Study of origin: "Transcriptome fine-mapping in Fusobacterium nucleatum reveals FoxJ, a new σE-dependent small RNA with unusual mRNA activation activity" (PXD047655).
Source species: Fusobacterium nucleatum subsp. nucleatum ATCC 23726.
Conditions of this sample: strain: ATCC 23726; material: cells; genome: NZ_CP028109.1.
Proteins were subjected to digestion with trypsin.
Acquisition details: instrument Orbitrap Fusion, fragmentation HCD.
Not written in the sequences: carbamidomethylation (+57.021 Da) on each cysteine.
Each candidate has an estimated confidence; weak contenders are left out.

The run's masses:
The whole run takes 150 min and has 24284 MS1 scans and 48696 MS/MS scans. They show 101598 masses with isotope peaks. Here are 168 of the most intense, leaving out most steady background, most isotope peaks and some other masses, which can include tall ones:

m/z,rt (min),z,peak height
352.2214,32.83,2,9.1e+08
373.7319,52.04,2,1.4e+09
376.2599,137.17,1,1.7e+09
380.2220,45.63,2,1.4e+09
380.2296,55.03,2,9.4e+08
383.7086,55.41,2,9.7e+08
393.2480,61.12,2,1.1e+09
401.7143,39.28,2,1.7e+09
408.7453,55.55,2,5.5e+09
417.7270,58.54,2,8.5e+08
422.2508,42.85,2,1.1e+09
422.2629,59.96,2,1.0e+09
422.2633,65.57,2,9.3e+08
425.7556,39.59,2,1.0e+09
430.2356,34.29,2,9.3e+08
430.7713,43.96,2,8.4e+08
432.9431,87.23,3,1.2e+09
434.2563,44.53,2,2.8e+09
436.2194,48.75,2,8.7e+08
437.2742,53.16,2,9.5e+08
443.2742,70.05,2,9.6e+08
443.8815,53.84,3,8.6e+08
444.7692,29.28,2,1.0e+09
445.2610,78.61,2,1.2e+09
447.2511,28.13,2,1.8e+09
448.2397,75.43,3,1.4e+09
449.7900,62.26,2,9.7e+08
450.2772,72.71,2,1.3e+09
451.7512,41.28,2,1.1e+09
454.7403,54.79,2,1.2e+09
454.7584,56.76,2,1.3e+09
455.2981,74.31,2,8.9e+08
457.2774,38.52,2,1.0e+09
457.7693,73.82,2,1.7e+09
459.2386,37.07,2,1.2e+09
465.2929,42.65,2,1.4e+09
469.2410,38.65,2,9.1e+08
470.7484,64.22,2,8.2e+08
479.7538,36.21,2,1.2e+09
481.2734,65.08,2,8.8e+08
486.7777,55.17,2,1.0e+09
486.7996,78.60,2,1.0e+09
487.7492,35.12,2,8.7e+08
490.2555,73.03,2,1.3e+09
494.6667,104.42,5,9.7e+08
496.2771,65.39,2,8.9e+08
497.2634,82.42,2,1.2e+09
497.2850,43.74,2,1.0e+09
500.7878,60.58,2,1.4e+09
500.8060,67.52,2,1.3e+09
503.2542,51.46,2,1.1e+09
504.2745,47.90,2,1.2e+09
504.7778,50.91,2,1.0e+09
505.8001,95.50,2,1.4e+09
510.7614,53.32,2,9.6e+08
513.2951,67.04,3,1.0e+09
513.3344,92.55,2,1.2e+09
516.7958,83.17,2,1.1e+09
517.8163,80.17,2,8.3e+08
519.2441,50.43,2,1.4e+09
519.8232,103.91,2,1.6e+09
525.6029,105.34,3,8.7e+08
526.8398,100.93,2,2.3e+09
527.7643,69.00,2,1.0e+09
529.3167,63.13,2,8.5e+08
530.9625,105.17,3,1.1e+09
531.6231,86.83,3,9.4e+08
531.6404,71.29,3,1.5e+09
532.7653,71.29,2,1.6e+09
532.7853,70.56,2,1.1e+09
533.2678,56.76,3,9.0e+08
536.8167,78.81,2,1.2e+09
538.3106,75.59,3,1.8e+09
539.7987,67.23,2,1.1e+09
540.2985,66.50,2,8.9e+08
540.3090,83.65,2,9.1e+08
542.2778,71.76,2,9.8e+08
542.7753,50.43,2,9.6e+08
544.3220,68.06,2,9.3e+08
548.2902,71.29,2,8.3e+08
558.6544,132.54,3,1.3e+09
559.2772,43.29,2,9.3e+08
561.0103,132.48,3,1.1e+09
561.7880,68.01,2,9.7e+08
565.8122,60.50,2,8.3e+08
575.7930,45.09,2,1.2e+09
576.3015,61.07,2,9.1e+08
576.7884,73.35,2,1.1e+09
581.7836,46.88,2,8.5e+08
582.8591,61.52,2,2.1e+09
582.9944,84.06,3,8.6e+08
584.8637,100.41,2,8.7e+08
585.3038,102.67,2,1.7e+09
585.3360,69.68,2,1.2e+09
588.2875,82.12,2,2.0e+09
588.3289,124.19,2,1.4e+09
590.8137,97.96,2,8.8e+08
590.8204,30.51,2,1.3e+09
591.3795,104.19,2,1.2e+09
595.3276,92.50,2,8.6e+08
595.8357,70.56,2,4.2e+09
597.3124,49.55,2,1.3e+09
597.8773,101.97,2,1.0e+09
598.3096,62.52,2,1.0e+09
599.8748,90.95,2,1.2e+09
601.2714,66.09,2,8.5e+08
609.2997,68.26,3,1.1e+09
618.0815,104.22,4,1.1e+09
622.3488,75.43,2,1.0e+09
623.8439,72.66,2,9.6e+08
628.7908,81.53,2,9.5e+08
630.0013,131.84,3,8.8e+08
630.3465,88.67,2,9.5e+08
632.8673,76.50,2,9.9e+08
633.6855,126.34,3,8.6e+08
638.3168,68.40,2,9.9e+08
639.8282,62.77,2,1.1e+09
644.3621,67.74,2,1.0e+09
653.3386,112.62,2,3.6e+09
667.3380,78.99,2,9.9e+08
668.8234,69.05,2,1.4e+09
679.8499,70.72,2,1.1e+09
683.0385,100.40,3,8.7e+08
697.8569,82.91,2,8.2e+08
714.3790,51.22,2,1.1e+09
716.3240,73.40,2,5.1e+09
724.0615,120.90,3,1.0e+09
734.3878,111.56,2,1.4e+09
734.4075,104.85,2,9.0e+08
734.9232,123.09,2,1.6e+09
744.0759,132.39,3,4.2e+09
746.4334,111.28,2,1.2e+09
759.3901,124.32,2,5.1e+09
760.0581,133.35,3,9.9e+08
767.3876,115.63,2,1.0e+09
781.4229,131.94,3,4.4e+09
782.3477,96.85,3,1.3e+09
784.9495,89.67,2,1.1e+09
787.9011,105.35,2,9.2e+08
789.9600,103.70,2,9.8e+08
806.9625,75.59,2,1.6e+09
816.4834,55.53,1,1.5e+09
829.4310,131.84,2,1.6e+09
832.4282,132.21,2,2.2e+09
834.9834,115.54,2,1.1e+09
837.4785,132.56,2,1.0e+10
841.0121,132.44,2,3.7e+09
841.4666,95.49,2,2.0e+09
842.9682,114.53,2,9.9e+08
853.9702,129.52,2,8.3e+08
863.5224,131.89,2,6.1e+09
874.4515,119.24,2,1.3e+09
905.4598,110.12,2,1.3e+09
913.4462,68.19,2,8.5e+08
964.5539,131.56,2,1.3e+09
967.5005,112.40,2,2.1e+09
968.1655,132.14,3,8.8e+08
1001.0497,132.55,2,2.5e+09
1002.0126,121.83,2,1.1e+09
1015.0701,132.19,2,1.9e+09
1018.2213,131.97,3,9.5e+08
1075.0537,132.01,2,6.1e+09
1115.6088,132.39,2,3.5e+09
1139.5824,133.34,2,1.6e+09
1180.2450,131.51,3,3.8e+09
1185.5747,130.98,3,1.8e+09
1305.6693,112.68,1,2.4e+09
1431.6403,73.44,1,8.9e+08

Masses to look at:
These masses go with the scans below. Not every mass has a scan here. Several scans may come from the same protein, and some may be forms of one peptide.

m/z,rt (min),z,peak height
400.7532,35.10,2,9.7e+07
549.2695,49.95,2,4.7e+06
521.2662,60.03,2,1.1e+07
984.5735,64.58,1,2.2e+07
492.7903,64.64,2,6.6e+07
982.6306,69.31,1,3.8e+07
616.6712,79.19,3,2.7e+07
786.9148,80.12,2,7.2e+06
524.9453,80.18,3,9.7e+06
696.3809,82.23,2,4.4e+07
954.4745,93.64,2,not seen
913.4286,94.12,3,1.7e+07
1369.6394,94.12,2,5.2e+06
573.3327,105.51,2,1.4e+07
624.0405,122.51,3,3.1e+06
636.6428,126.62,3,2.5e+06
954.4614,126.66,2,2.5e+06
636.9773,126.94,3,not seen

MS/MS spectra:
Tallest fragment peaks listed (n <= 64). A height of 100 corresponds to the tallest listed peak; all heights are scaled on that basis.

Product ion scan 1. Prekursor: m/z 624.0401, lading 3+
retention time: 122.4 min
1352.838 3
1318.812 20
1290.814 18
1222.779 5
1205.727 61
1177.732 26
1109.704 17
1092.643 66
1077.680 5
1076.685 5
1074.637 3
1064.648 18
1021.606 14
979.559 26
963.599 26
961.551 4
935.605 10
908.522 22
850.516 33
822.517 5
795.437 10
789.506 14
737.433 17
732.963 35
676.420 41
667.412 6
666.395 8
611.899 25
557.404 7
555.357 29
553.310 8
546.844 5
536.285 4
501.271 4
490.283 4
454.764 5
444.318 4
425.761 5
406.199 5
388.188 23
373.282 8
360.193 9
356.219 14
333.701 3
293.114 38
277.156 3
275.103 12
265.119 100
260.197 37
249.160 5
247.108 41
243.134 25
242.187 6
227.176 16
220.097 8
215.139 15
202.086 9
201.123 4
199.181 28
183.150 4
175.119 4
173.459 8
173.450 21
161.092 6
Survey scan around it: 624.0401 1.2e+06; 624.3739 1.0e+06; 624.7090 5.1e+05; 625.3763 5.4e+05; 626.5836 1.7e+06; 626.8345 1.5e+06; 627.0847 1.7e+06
Top hit: EYLLELPLRADIALIK (prob. 99%)
Source protein: 3-oxoacid CoA-transferase, A subunit (HMPREF0397_1422, D5RDY7)
Peak annotations:
ion	m/z
y2-H2O+	242.187
y2+	260.197
a2+	265.119
b2-H2O+	275.103
b2+	293.114
internal-LLE	356.219
y3+	373.282
b3-H2O+	388.188
b3+	406.199
y4+	444.318
b4-H2O+	501.271
y10-NH3++	546.844
internal-PLRAD	553.310
y10++	555.357
y5+	557.404
y11++	611.899
internal-PLRADI	666.395
y12-H2O++	667.412
y12++	676.420
y13++	732.963
y14++	789.506
y10+	1109.704

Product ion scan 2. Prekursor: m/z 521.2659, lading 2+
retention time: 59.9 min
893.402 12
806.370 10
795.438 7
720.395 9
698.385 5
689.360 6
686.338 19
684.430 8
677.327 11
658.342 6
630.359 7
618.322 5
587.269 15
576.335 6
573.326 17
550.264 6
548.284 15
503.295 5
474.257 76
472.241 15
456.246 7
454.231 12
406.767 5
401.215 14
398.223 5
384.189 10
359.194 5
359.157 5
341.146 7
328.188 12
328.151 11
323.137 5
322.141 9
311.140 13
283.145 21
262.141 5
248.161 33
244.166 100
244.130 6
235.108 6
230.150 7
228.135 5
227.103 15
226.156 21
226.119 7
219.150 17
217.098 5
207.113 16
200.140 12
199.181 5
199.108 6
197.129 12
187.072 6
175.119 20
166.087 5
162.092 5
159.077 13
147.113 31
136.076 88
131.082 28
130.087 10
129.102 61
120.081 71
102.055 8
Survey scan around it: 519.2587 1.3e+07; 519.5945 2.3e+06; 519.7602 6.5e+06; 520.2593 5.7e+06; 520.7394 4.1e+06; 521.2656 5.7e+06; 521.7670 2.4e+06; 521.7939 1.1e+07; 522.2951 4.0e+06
Top hit: SAYFVPETK (prob. 99%)
Source protein: HlyC/CorC family transporter (HMPREF0397_0525, D5RBE0)
Peak annotations:
ion	m/z
imm(E)	102.055
imm(F)	120.081
y1-H2O+	129.102
y1-NH3+	130.087
a2+	131.082
imm(Y)	136.076
y1+	147.113
b2+	159.077
y2-H2O+	230.150
y2+	248.161
b3+	322.141
internal-PET	328.151
y3-H2O+	359.194
y4-H2O+	456.246
y4+	474.257
b5-H2O+	550.264
y5+	573.326
y6+	720.395
Likely co-fragmented peptide: FSEEFPER, charge 2, m/z 520.74; its peaks: y1+ 175.119, b2+ 235.108, y3+ 401.215, y4+ 548.284, y5+ 677.327, y6+ 806.370, y7+ 893.402

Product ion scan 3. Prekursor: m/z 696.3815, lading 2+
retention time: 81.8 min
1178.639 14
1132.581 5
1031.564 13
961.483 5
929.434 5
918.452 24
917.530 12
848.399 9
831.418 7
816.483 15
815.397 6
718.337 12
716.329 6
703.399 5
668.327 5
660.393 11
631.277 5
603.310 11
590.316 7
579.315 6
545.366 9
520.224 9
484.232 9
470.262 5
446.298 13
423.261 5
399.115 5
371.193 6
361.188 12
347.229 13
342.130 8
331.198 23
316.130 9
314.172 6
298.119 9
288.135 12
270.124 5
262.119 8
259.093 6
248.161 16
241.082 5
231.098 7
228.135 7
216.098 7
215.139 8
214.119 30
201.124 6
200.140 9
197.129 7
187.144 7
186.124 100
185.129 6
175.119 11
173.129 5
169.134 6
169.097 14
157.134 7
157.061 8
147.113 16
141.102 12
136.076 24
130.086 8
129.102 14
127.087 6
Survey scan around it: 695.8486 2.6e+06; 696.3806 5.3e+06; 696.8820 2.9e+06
Top hit: NVFNTGVDVVVTK (prob. 99%)
Source protein: Molybdopterin oxidoreductase (HMPREF0397_0781, D5RC46)
Peak annotations:
ion	m/z
y1-H2O+	129.102
y1-NH3+	130.086
y1+	147.113
internal-VT-CO	173.129
a2+	186.124
internal-VT	201.124
b2+	214.119
internal-NT	216.098
y2+	248.161
internal-FN	262.119
internal-VDV	314.172
y3+	347.229
b3+	361.188
internal-GVDV	371.193
y4+	446.298
y5+	545.366
y6+	660.393
y8+	816.483
y9+	917.530
b9-NH3+	929.434
y11+	1178.639

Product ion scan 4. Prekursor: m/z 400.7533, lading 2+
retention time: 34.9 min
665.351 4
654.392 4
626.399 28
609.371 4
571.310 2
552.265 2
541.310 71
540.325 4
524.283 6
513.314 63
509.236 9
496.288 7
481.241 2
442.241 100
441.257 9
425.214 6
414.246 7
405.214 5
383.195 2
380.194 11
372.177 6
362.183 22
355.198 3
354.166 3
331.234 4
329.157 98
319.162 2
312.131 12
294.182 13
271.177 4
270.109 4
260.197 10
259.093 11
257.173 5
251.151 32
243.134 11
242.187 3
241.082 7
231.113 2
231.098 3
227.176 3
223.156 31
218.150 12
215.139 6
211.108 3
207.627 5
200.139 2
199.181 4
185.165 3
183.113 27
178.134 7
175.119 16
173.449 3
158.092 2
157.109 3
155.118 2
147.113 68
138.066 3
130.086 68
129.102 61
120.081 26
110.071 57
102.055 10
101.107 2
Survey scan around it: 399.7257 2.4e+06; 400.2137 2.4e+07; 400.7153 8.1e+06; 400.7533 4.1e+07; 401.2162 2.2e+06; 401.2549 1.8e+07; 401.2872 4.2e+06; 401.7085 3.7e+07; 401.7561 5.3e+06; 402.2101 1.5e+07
Top hit: RGDIVIK (prob. 95%)
Source protein: Molybdopterin oxidoreductase (HMPREF0397_0781, D5RC46)
Peak annotations:
ion	m/z
imm(K)	101.107
y1-H2O+	129.102
y1-NH3+	130.086
y1+	147.113
y2-H2O+	242.187
y2+	260.197
b3-NH3+	312.131
b3+	329.157
a4+	414.246
b4-NH3+	425.214
b4+	442.241
a5+	513.314
b5-NH3+	524.283
b5+	541.310
a6+	626.399
b6+	654.392

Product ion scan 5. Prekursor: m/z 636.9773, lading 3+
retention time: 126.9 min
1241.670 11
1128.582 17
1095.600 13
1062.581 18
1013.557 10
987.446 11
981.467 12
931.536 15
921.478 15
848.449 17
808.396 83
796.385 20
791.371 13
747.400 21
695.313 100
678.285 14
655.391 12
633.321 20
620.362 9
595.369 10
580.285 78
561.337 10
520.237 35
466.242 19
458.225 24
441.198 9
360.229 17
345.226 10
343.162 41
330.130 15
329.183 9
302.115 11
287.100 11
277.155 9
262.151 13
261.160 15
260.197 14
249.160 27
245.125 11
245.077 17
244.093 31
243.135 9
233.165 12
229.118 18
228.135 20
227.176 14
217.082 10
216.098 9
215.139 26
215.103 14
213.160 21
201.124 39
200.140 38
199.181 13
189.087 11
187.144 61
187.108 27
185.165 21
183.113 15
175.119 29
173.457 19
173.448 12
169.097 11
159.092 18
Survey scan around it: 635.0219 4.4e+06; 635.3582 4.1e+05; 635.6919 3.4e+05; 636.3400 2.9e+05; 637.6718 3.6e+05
Top hit: TINEVWDEIIDNGFSR selected as M+1 (prob. 99%)
Source protein: HlyC/CorC family transporter (HMPREF0397_0525, D5RBE0)
Peak annotations:
ion	m/z
imm(W)	159.092
y1+	175.119
a2+	187.144
b2+	215.139
y2-NH3+	245.125
y2+	262.151
internal-DNG	287.100
b3+	329.183
internal-NEV	343.162
b4-NH3+	441.198
b4+	458.225
y4+	466.242
y5+	580.285
y6-NH3+	678.285
y6+	695.313
y7-NH3+	791.371
y7+	808.396
y8+	921.478
b8+	987.446

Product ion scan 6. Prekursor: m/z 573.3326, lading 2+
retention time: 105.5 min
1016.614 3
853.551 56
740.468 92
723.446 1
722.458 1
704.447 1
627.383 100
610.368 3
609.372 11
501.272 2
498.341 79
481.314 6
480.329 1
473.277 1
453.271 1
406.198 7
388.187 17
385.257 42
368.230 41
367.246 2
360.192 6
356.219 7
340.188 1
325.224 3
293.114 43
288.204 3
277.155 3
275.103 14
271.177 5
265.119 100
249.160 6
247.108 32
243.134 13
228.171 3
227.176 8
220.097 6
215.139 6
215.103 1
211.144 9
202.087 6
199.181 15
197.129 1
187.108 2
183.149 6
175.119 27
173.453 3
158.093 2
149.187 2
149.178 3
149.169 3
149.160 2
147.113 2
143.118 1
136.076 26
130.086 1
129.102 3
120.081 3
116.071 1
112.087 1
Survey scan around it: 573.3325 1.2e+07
Relative to scan 1, the neutral mass is about 724.45 Da lighter. Recurring here: that scan's b2+ and b3+. Shifted by that mass: that scan's y10+ to 385.257 (y3+ here).
Top hit: EYLLELPLR (prob. 99%)
Source protein: 3-oxoacid CoA-transferase, A subunit (HMPREF0397_1422, D5RDY7)
Peak annotations:
ion	m/z
imm(R-NH3)	112.087
imm(Y)	136.076
y1-NH3+	158.093
y1+	175.119
internal-LP-CO	183.149
internal-LL-CO	199.181
internal-LP	211.144
internal-LE-CO	215.139
internal-LL	227.176
internal-LE	243.134
internal-YL-CO	249.160
a2+	265.119
y2-NH3+	271.177
b2-H2O+	275.103
internal-YL	277.155
y2+	288.204
b2+	293.114
internal-ELP	340.188
internal-LLE	356.219
y3-H2O+	367.246
y3-NH3+	368.230
y3+	385.257
b3-H2O+	388.187
b3+	406.198
internal-LELP	453.271
y4-H2O+	480.329
y4-NH3+	481.314
y4+	498.341
b4-H2O+	501.272
y5-H2O+	609.372
y5+	627.383
y6-H2O+	722.458
y6-NH3+	723.446
y6+	740.468
y7+	853.551
y8+	1016.614

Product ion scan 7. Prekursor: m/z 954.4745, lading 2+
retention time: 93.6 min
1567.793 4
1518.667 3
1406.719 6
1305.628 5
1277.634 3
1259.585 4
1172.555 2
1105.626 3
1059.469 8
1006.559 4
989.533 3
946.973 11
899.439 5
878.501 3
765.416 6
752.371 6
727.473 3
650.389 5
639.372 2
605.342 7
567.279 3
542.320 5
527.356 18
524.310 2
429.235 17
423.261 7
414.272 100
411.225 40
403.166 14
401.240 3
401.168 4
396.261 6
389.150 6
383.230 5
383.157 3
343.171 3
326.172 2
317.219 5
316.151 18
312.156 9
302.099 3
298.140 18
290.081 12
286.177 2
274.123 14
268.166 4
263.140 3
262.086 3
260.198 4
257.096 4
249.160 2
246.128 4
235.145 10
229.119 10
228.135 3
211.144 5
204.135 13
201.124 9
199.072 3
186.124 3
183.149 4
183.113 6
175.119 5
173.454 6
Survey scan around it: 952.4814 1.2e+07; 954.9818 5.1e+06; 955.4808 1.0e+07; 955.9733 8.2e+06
Top hit: ICEVGDEVQIDNIYLK (prob. 90%)
Source protein: HlyC/CorC family transporter (HMPREF0397_0525, D5RBE0)
Peak annotations:
ion	m/z
a2+	246.128
y2+	260.198
b2+	274.123
b3+	403.166
y3+	423.261
y5+	650.389
y6+	765.416
y7+	878.501
y8-NH3+	989.533
y8+	1006.559
y9+	1105.626
y12+	1406.719

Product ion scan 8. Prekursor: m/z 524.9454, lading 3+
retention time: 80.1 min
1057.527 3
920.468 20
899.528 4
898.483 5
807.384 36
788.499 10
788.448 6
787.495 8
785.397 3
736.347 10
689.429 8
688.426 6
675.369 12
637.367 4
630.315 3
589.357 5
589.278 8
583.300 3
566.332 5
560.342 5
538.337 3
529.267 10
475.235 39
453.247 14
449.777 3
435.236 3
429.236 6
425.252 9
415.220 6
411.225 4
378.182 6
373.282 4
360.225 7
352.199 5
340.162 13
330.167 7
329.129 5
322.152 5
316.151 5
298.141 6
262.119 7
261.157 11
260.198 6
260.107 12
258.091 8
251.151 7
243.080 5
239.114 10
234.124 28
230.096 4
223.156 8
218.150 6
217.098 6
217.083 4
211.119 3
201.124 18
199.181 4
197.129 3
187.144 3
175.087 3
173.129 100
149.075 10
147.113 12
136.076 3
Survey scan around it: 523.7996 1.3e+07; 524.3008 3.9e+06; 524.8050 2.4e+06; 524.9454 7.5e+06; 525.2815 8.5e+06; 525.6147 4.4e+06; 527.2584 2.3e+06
Top hit: SLITTHIAFNPCAK (prob. 99%)
Source protein: 3-oxoacid CoA-transferase, A subunit (HMPREF0397_1422, D5RDY7)
Peak annotations:
ion	m/z
y1+	147.113
a2+	173.129
b2+	201.124
internal-TH-CO	211.119
y2+	218.150
internal-HI-CO	223.156
internal-PC-CO	230.096
internal-FN-CO	234.124
internal-TH	239.114
internal-HI	251.151
internal-PC	258.091
internal-FN	262.119
internal-TTH-H2O	322.152
internal-PCA	329.129
internal-TTH	340.162
internal-THI	352.199
y3+	378.182
internal-ITTH	453.247
y4+	475.235
y9++	529.267
y5+	589.278
y11++	630.315
y6+	736.347
y7+	807.384
y8+	920.468
y9+	1057.527
Likely co-fragmented peptide: MQVVSEILK, charge 2, m/z 523.80; its peaks: b2+ 260.107, y2+ 260.198, y3+ 373.282, y5+ 589.357, y6+ 688.426, y7+ 787.495

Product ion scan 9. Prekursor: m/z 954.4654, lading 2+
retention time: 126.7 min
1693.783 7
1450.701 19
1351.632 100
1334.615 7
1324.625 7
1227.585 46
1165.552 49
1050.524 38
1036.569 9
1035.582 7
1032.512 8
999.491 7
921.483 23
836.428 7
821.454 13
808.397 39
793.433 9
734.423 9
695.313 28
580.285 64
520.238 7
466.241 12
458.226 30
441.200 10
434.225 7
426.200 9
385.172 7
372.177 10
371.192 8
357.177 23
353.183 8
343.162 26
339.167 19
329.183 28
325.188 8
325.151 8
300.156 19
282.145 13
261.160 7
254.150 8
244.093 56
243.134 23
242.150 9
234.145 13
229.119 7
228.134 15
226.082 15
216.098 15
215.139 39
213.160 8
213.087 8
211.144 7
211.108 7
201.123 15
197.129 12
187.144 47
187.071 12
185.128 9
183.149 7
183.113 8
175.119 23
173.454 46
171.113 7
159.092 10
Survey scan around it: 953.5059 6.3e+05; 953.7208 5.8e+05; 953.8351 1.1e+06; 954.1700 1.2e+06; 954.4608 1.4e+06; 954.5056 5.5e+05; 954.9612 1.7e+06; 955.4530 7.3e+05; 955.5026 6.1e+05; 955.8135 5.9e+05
Top hit: TINEVWDEIIDNGFSR (prob. 99%)
Source protein: HlyC/CorC family transporter (HMPREF0397_0525, D5RBE0)
Peak annotations:
ion	m/z
imm(W)	159.092
y1+	175.119
a2+	187.144
b2-H2O+	197.129
internal-EV-CO	201.123
internal-EV-H2O	211.108
b2+	215.139
internal-NE-CO	216.098
internal-NE-H2O	226.082
internal-IN	228.134
internal-EV	229.119
internal-NE	244.093
internal-NEV-H2O	325.151
b3+	329.183
internal-INE-H2O	339.167
internal-NEV	343.162
internal-INE	357.177
b4-NH3+	441.200
b4+	458.226
y4+	466.241
y5+	580.285
y6+	695.313
y7+	808.397
y8+	921.483
y9-H2O+	1032.512
y9+	1050.524
y10+	1165.552
y11-NH3+	1334.615
y11+	1351.632
y12+	1450.701
y14+	1693.783
Likely co-fragmented peptide: LEEYFPMYALFQSDR, charge 2, m/z 954.95; its peaks: b2+ 243.134, b3+ 372.177, y7+ 836.428, y8+ 999.491, y10+ 1227.585

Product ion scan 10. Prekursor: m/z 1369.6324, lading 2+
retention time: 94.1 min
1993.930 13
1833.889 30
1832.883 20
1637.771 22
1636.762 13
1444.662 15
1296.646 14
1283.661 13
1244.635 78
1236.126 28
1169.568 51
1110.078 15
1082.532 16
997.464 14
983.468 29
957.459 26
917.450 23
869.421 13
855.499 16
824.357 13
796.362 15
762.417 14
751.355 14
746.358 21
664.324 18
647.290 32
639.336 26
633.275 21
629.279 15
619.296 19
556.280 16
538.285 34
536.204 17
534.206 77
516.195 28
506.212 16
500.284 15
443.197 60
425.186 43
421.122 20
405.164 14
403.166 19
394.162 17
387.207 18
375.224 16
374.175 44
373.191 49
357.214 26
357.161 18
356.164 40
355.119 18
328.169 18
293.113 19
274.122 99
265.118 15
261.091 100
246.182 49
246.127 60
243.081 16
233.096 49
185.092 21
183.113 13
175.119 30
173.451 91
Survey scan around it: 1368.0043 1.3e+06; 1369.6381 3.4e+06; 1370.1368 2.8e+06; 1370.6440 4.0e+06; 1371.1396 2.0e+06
Top hit: EMICIVCPVGCHISVNTETYEVK (prob. 99%)
Source protein: Molybdopterin oxidoreductase (HMPREF0397_0781, D5RC46)
Peak annotations:
ion	m/z
a2+	233.096
b2-H2O+	243.081
y2+	246.182
b2+	261.091
internal-GCH	355.119
b3-H2O+	356.164
internal-VCP	357.161
y3-H2O+	357.214
internal-CIV	373.191
b3+	374.175
y3+	375.224
internal-ICI	387.207
internal-ETY	394.162
internal-MIC	405.164
a4+	506.212
b4-H2O+	516.195
b4+	534.206
y4+	538.285
a5+	619.296
b5-H2O+	629.279
y5+	639.336
b5+	647.290
internal-PVGCHI	664.324
b6+	746.358
y6-NH3+	751.355
y7+	869.421
y8+	983.468
y9+	1082.532
y10+	1169.568
y14+	1636.762
y14+ isotope	1637.771
y16+	1832.883
y16+ isotope	1833.889

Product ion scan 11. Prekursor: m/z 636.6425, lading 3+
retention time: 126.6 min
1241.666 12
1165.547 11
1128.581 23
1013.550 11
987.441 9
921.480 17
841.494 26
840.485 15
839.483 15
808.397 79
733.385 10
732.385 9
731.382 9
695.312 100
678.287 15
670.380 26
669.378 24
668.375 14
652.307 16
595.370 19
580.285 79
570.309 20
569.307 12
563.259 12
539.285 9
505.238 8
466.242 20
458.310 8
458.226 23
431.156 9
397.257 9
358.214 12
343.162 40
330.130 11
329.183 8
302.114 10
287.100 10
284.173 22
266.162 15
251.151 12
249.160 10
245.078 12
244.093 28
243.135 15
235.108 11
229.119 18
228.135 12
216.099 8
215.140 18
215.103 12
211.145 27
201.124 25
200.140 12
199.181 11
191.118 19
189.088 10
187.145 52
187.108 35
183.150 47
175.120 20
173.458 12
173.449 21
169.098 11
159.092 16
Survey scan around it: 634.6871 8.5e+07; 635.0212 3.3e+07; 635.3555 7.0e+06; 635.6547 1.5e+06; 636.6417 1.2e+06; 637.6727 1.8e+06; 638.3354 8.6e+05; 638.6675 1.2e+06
The same neutral mass as scan 9, in a different charge state and at about the same time. The peaks in common include scan 9's b4+, y1+, y4+, y5+, y6+, y7+, y8+ and y10+.
Top hit: TINEVWDEIIDNGFSR (prob. 99%)
Source protein: HlyC/CorC family transporter (HMPREF0397_0525, D5RBE0)
Peak annotations:
ion	m/z
imm(W)	159.092
y1+	175.120
a2+	187.145
b2+	215.140
internal-DNG	287.100
b3+	329.183
internal-NEV	343.162
internal-WDE	431.156
b4+	458.226
y4+	466.242
b5-H2O+	539.285
y5-NH3+	563.259
y5+	580.285
y6-NH3+	678.287
y6+	695.312
y7+	808.397
y8+	921.480
b8+	987.441
y10+	1165.547

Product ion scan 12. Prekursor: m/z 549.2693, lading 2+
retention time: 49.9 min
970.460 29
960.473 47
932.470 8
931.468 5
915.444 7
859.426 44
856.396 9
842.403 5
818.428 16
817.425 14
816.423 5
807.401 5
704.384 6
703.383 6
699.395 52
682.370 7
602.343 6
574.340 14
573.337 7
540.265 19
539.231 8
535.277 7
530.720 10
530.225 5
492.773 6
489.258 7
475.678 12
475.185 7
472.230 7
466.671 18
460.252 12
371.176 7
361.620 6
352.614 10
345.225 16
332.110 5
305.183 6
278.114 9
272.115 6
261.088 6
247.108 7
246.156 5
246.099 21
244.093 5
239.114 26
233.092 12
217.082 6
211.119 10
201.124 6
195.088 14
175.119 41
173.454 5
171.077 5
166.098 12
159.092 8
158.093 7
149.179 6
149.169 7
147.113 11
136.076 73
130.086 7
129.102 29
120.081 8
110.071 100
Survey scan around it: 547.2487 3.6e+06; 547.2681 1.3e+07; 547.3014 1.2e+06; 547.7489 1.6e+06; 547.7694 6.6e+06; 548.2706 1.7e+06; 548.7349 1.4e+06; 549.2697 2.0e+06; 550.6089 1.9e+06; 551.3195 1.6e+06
Top hit: HTCPLWQR (prob. 99%)
Source protein: 3-oxoacid CoA-transferase, A subunit (HMPREF0397_1422, D5RDY7)
Peak annotations:
ion	m/z
imm(H)	110.071
y1-NH3+	158.093
imm(W)	159.092
y1+	175.119
a2+	211.119
b2+	239.114
internal-CPL	371.176
y3-NH3+	472.230
y3+	489.258
precursor-H2O++	540.265
y4+	602.343
y5-NH3+	682.370
y5+	699.395
y6-NH3+	842.403
y6+	859.426
y7+	960.473

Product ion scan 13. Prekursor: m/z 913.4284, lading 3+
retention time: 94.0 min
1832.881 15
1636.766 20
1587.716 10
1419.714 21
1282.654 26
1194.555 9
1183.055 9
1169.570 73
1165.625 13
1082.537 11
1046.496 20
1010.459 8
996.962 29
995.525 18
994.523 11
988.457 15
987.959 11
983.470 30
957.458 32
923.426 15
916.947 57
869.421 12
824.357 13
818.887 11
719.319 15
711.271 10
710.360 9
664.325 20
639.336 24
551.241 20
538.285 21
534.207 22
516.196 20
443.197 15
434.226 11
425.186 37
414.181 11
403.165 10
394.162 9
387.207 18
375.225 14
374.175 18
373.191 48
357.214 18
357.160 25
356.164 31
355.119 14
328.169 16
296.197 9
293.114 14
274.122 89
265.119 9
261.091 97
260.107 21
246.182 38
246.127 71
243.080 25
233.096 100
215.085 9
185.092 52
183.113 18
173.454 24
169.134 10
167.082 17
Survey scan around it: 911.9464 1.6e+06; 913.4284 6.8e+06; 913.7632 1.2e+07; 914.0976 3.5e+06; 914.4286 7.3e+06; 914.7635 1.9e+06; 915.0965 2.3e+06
Same neutral mass as scan 10, at another charge and at about the same time. The peaks in common include scan 10's y4+, y5+, y7+, y8+, y9+, y10+, y14+ and y16+.
Top hit: EMICIVCPVGCHISVNTETYEVK (prob. 99%)
Source protein: Molybdopterin oxidoreductase (HMPREF0397_0781, D5RC46)
Peak annotations:
ion	m/z
a2+	233.096
b2-H2O+	243.080
internal-IC-CO	246.127
y2+	246.182
internal-VC	260.107
b2+	261.091
internal-TY	265.119
internal-IC	274.122
internal-YE	293.114
internal-GCH	355.119
b3-H2O+	356.164
internal-VCP	357.160
y3-H2O+	357.214
internal-CIV	373.191
b3+	374.175
y3+	375.225
internal-ICI	387.207
internal-ETY	394.162
internal-CPVG	414.181
b4-H2O+	516.196
b4+	534.207
y4+	538.285
internal-PVGCH	551.241
y5+	639.336
internal-PVGCHI	664.325
y12++	710.360
y14++	818.887
y7+	869.421
y16++	916.947
y8+	983.470
y17-H2O++	987.959
y17-NH3++	988.457
y17++	996.962
y18++	1046.496
y9+	1082.537
y10+	1169.570
y20++	1183.055
y11+	1282.654
y12+	1419.714
y14+	1636.766
y16+	1832.881

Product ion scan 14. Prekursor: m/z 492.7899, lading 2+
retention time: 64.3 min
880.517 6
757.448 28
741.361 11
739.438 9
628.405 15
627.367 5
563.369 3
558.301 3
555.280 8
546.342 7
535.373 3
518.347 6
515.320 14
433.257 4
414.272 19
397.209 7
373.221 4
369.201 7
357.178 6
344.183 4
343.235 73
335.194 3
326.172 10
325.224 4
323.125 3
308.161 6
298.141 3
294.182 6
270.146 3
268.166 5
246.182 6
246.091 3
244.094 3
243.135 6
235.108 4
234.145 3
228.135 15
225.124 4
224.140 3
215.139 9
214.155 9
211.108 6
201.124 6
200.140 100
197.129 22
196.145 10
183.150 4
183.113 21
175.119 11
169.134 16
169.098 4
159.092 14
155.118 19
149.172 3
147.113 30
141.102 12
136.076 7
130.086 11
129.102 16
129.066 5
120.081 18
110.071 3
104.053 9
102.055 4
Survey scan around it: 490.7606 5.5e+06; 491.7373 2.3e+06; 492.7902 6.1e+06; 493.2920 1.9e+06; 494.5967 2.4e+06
Top hit: NIELTAPVK (prob. 99%)
Source protein: Molybdopterin oxidoreductase (HMPREF0397_0781, D5RC46)
Peak annotations:
ion	m/z
imm(E)	102.055
y1-H2O+	129.102
y1-NH3+	130.086
internal-AP-CO	141.102
y1+	147.113
internal-AP	169.098
internal-PV-CO	169.134
internal-PV	197.129
a2+	200.140
b2-NH3+	211.108
internal-LT	215.139
internal-IE-H2O	225.124
b2+	228.135
internal-IE	243.135
y2+	246.182
internal-APV	268.166
internal-TAP	270.146
y3-H2O+	325.224
internal-ELT-H2O	326.172
y3+	343.235
internal-ELT	344.183
b3+	357.178
y4+	414.272
y5+	515.320
y6+	628.405
y7-H2O+	739.438
y7+	757.448

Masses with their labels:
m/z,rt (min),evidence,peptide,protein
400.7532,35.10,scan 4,RGDIVIK,Molybdopterin oxidoreductase (D5RC46)
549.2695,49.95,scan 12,HTCPLWQR,"3-oxoacid CoA-transferase, A subunit (D5RDY7)"
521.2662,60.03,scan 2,SAYFVPETK,HlyC/CorC family transporter (D5RBE0)
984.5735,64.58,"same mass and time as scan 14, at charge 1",NIELTAPVK,Molybdopterin oxidoreductase (D5RC46)
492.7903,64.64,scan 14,NIELTAPVK,Molybdopterin oxidoreductase (D5RC46)
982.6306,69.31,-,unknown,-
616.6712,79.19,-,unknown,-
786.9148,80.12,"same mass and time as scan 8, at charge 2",SLITTHIAFNPCAK,"3-oxoacid CoA-transferase, A subunit (D5RDY7)"
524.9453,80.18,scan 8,SLITTHIAFNPCAK,"3-oxoacid CoA-transferase, A subunit (D5RDY7)"
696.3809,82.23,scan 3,NVFNTGVDVVVTK,Molybdopterin oxidoreductase (D5RC46)
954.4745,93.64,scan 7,ICEVGDEVQIDNIYLK,HlyC/CorC family transporter (D5RBE0)
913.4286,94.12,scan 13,EMICIVCPVGCHISVNTETYEVK,Molybdopterin oxidoreductase (D5RC46)
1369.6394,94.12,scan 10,EMICIVCPVGCHISVNTETYEVK,Molybdopterin oxidoreductase (D5RC46)
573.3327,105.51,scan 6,EYLLELPLR,"3-oxoacid CoA-transferase, A subunit (D5RDY7)"
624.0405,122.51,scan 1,EYLLELPLRADIALIK,"3-oxoacid CoA-transferase, A subunit (D5RDY7)"
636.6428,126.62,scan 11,TINEVWDEIIDNGFSR,HlyC/CorC family transporter (D5RBE0)
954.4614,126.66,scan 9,TINEVWDEIIDNGFSR,HlyC/CorC family transporter (D5RBE0)
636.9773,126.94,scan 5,TINEVWDEIIDNGFSR selected as M+1,HlyC/CorC family transporter (D5RBE0)

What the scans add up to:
- Scans 1, 6, 8 and 12: 4 peptides of 3-oxoacid CoA-transferase, A subunit (HMPREF0397_1422, D5RDY7). These scans cover residues 72-85, 140-155 and 222-229 of its 239 residues.
- Scans 2, 5, 7, 9 and 11: 3 peptides of HlyC/CorC family transporter (HMPREF0397_0525, D5RBE0). These scans cover residues 213-228, 267-275 and 377-392 of its 416 residues.
- Scans 3, 4, 10, 13 and 14: 4 peptides of Molybdopterin oxidoreductase (HMPREF0397_0781, D5RC46). These scans cover residues 4-26 and 84-112 of its 114 residues.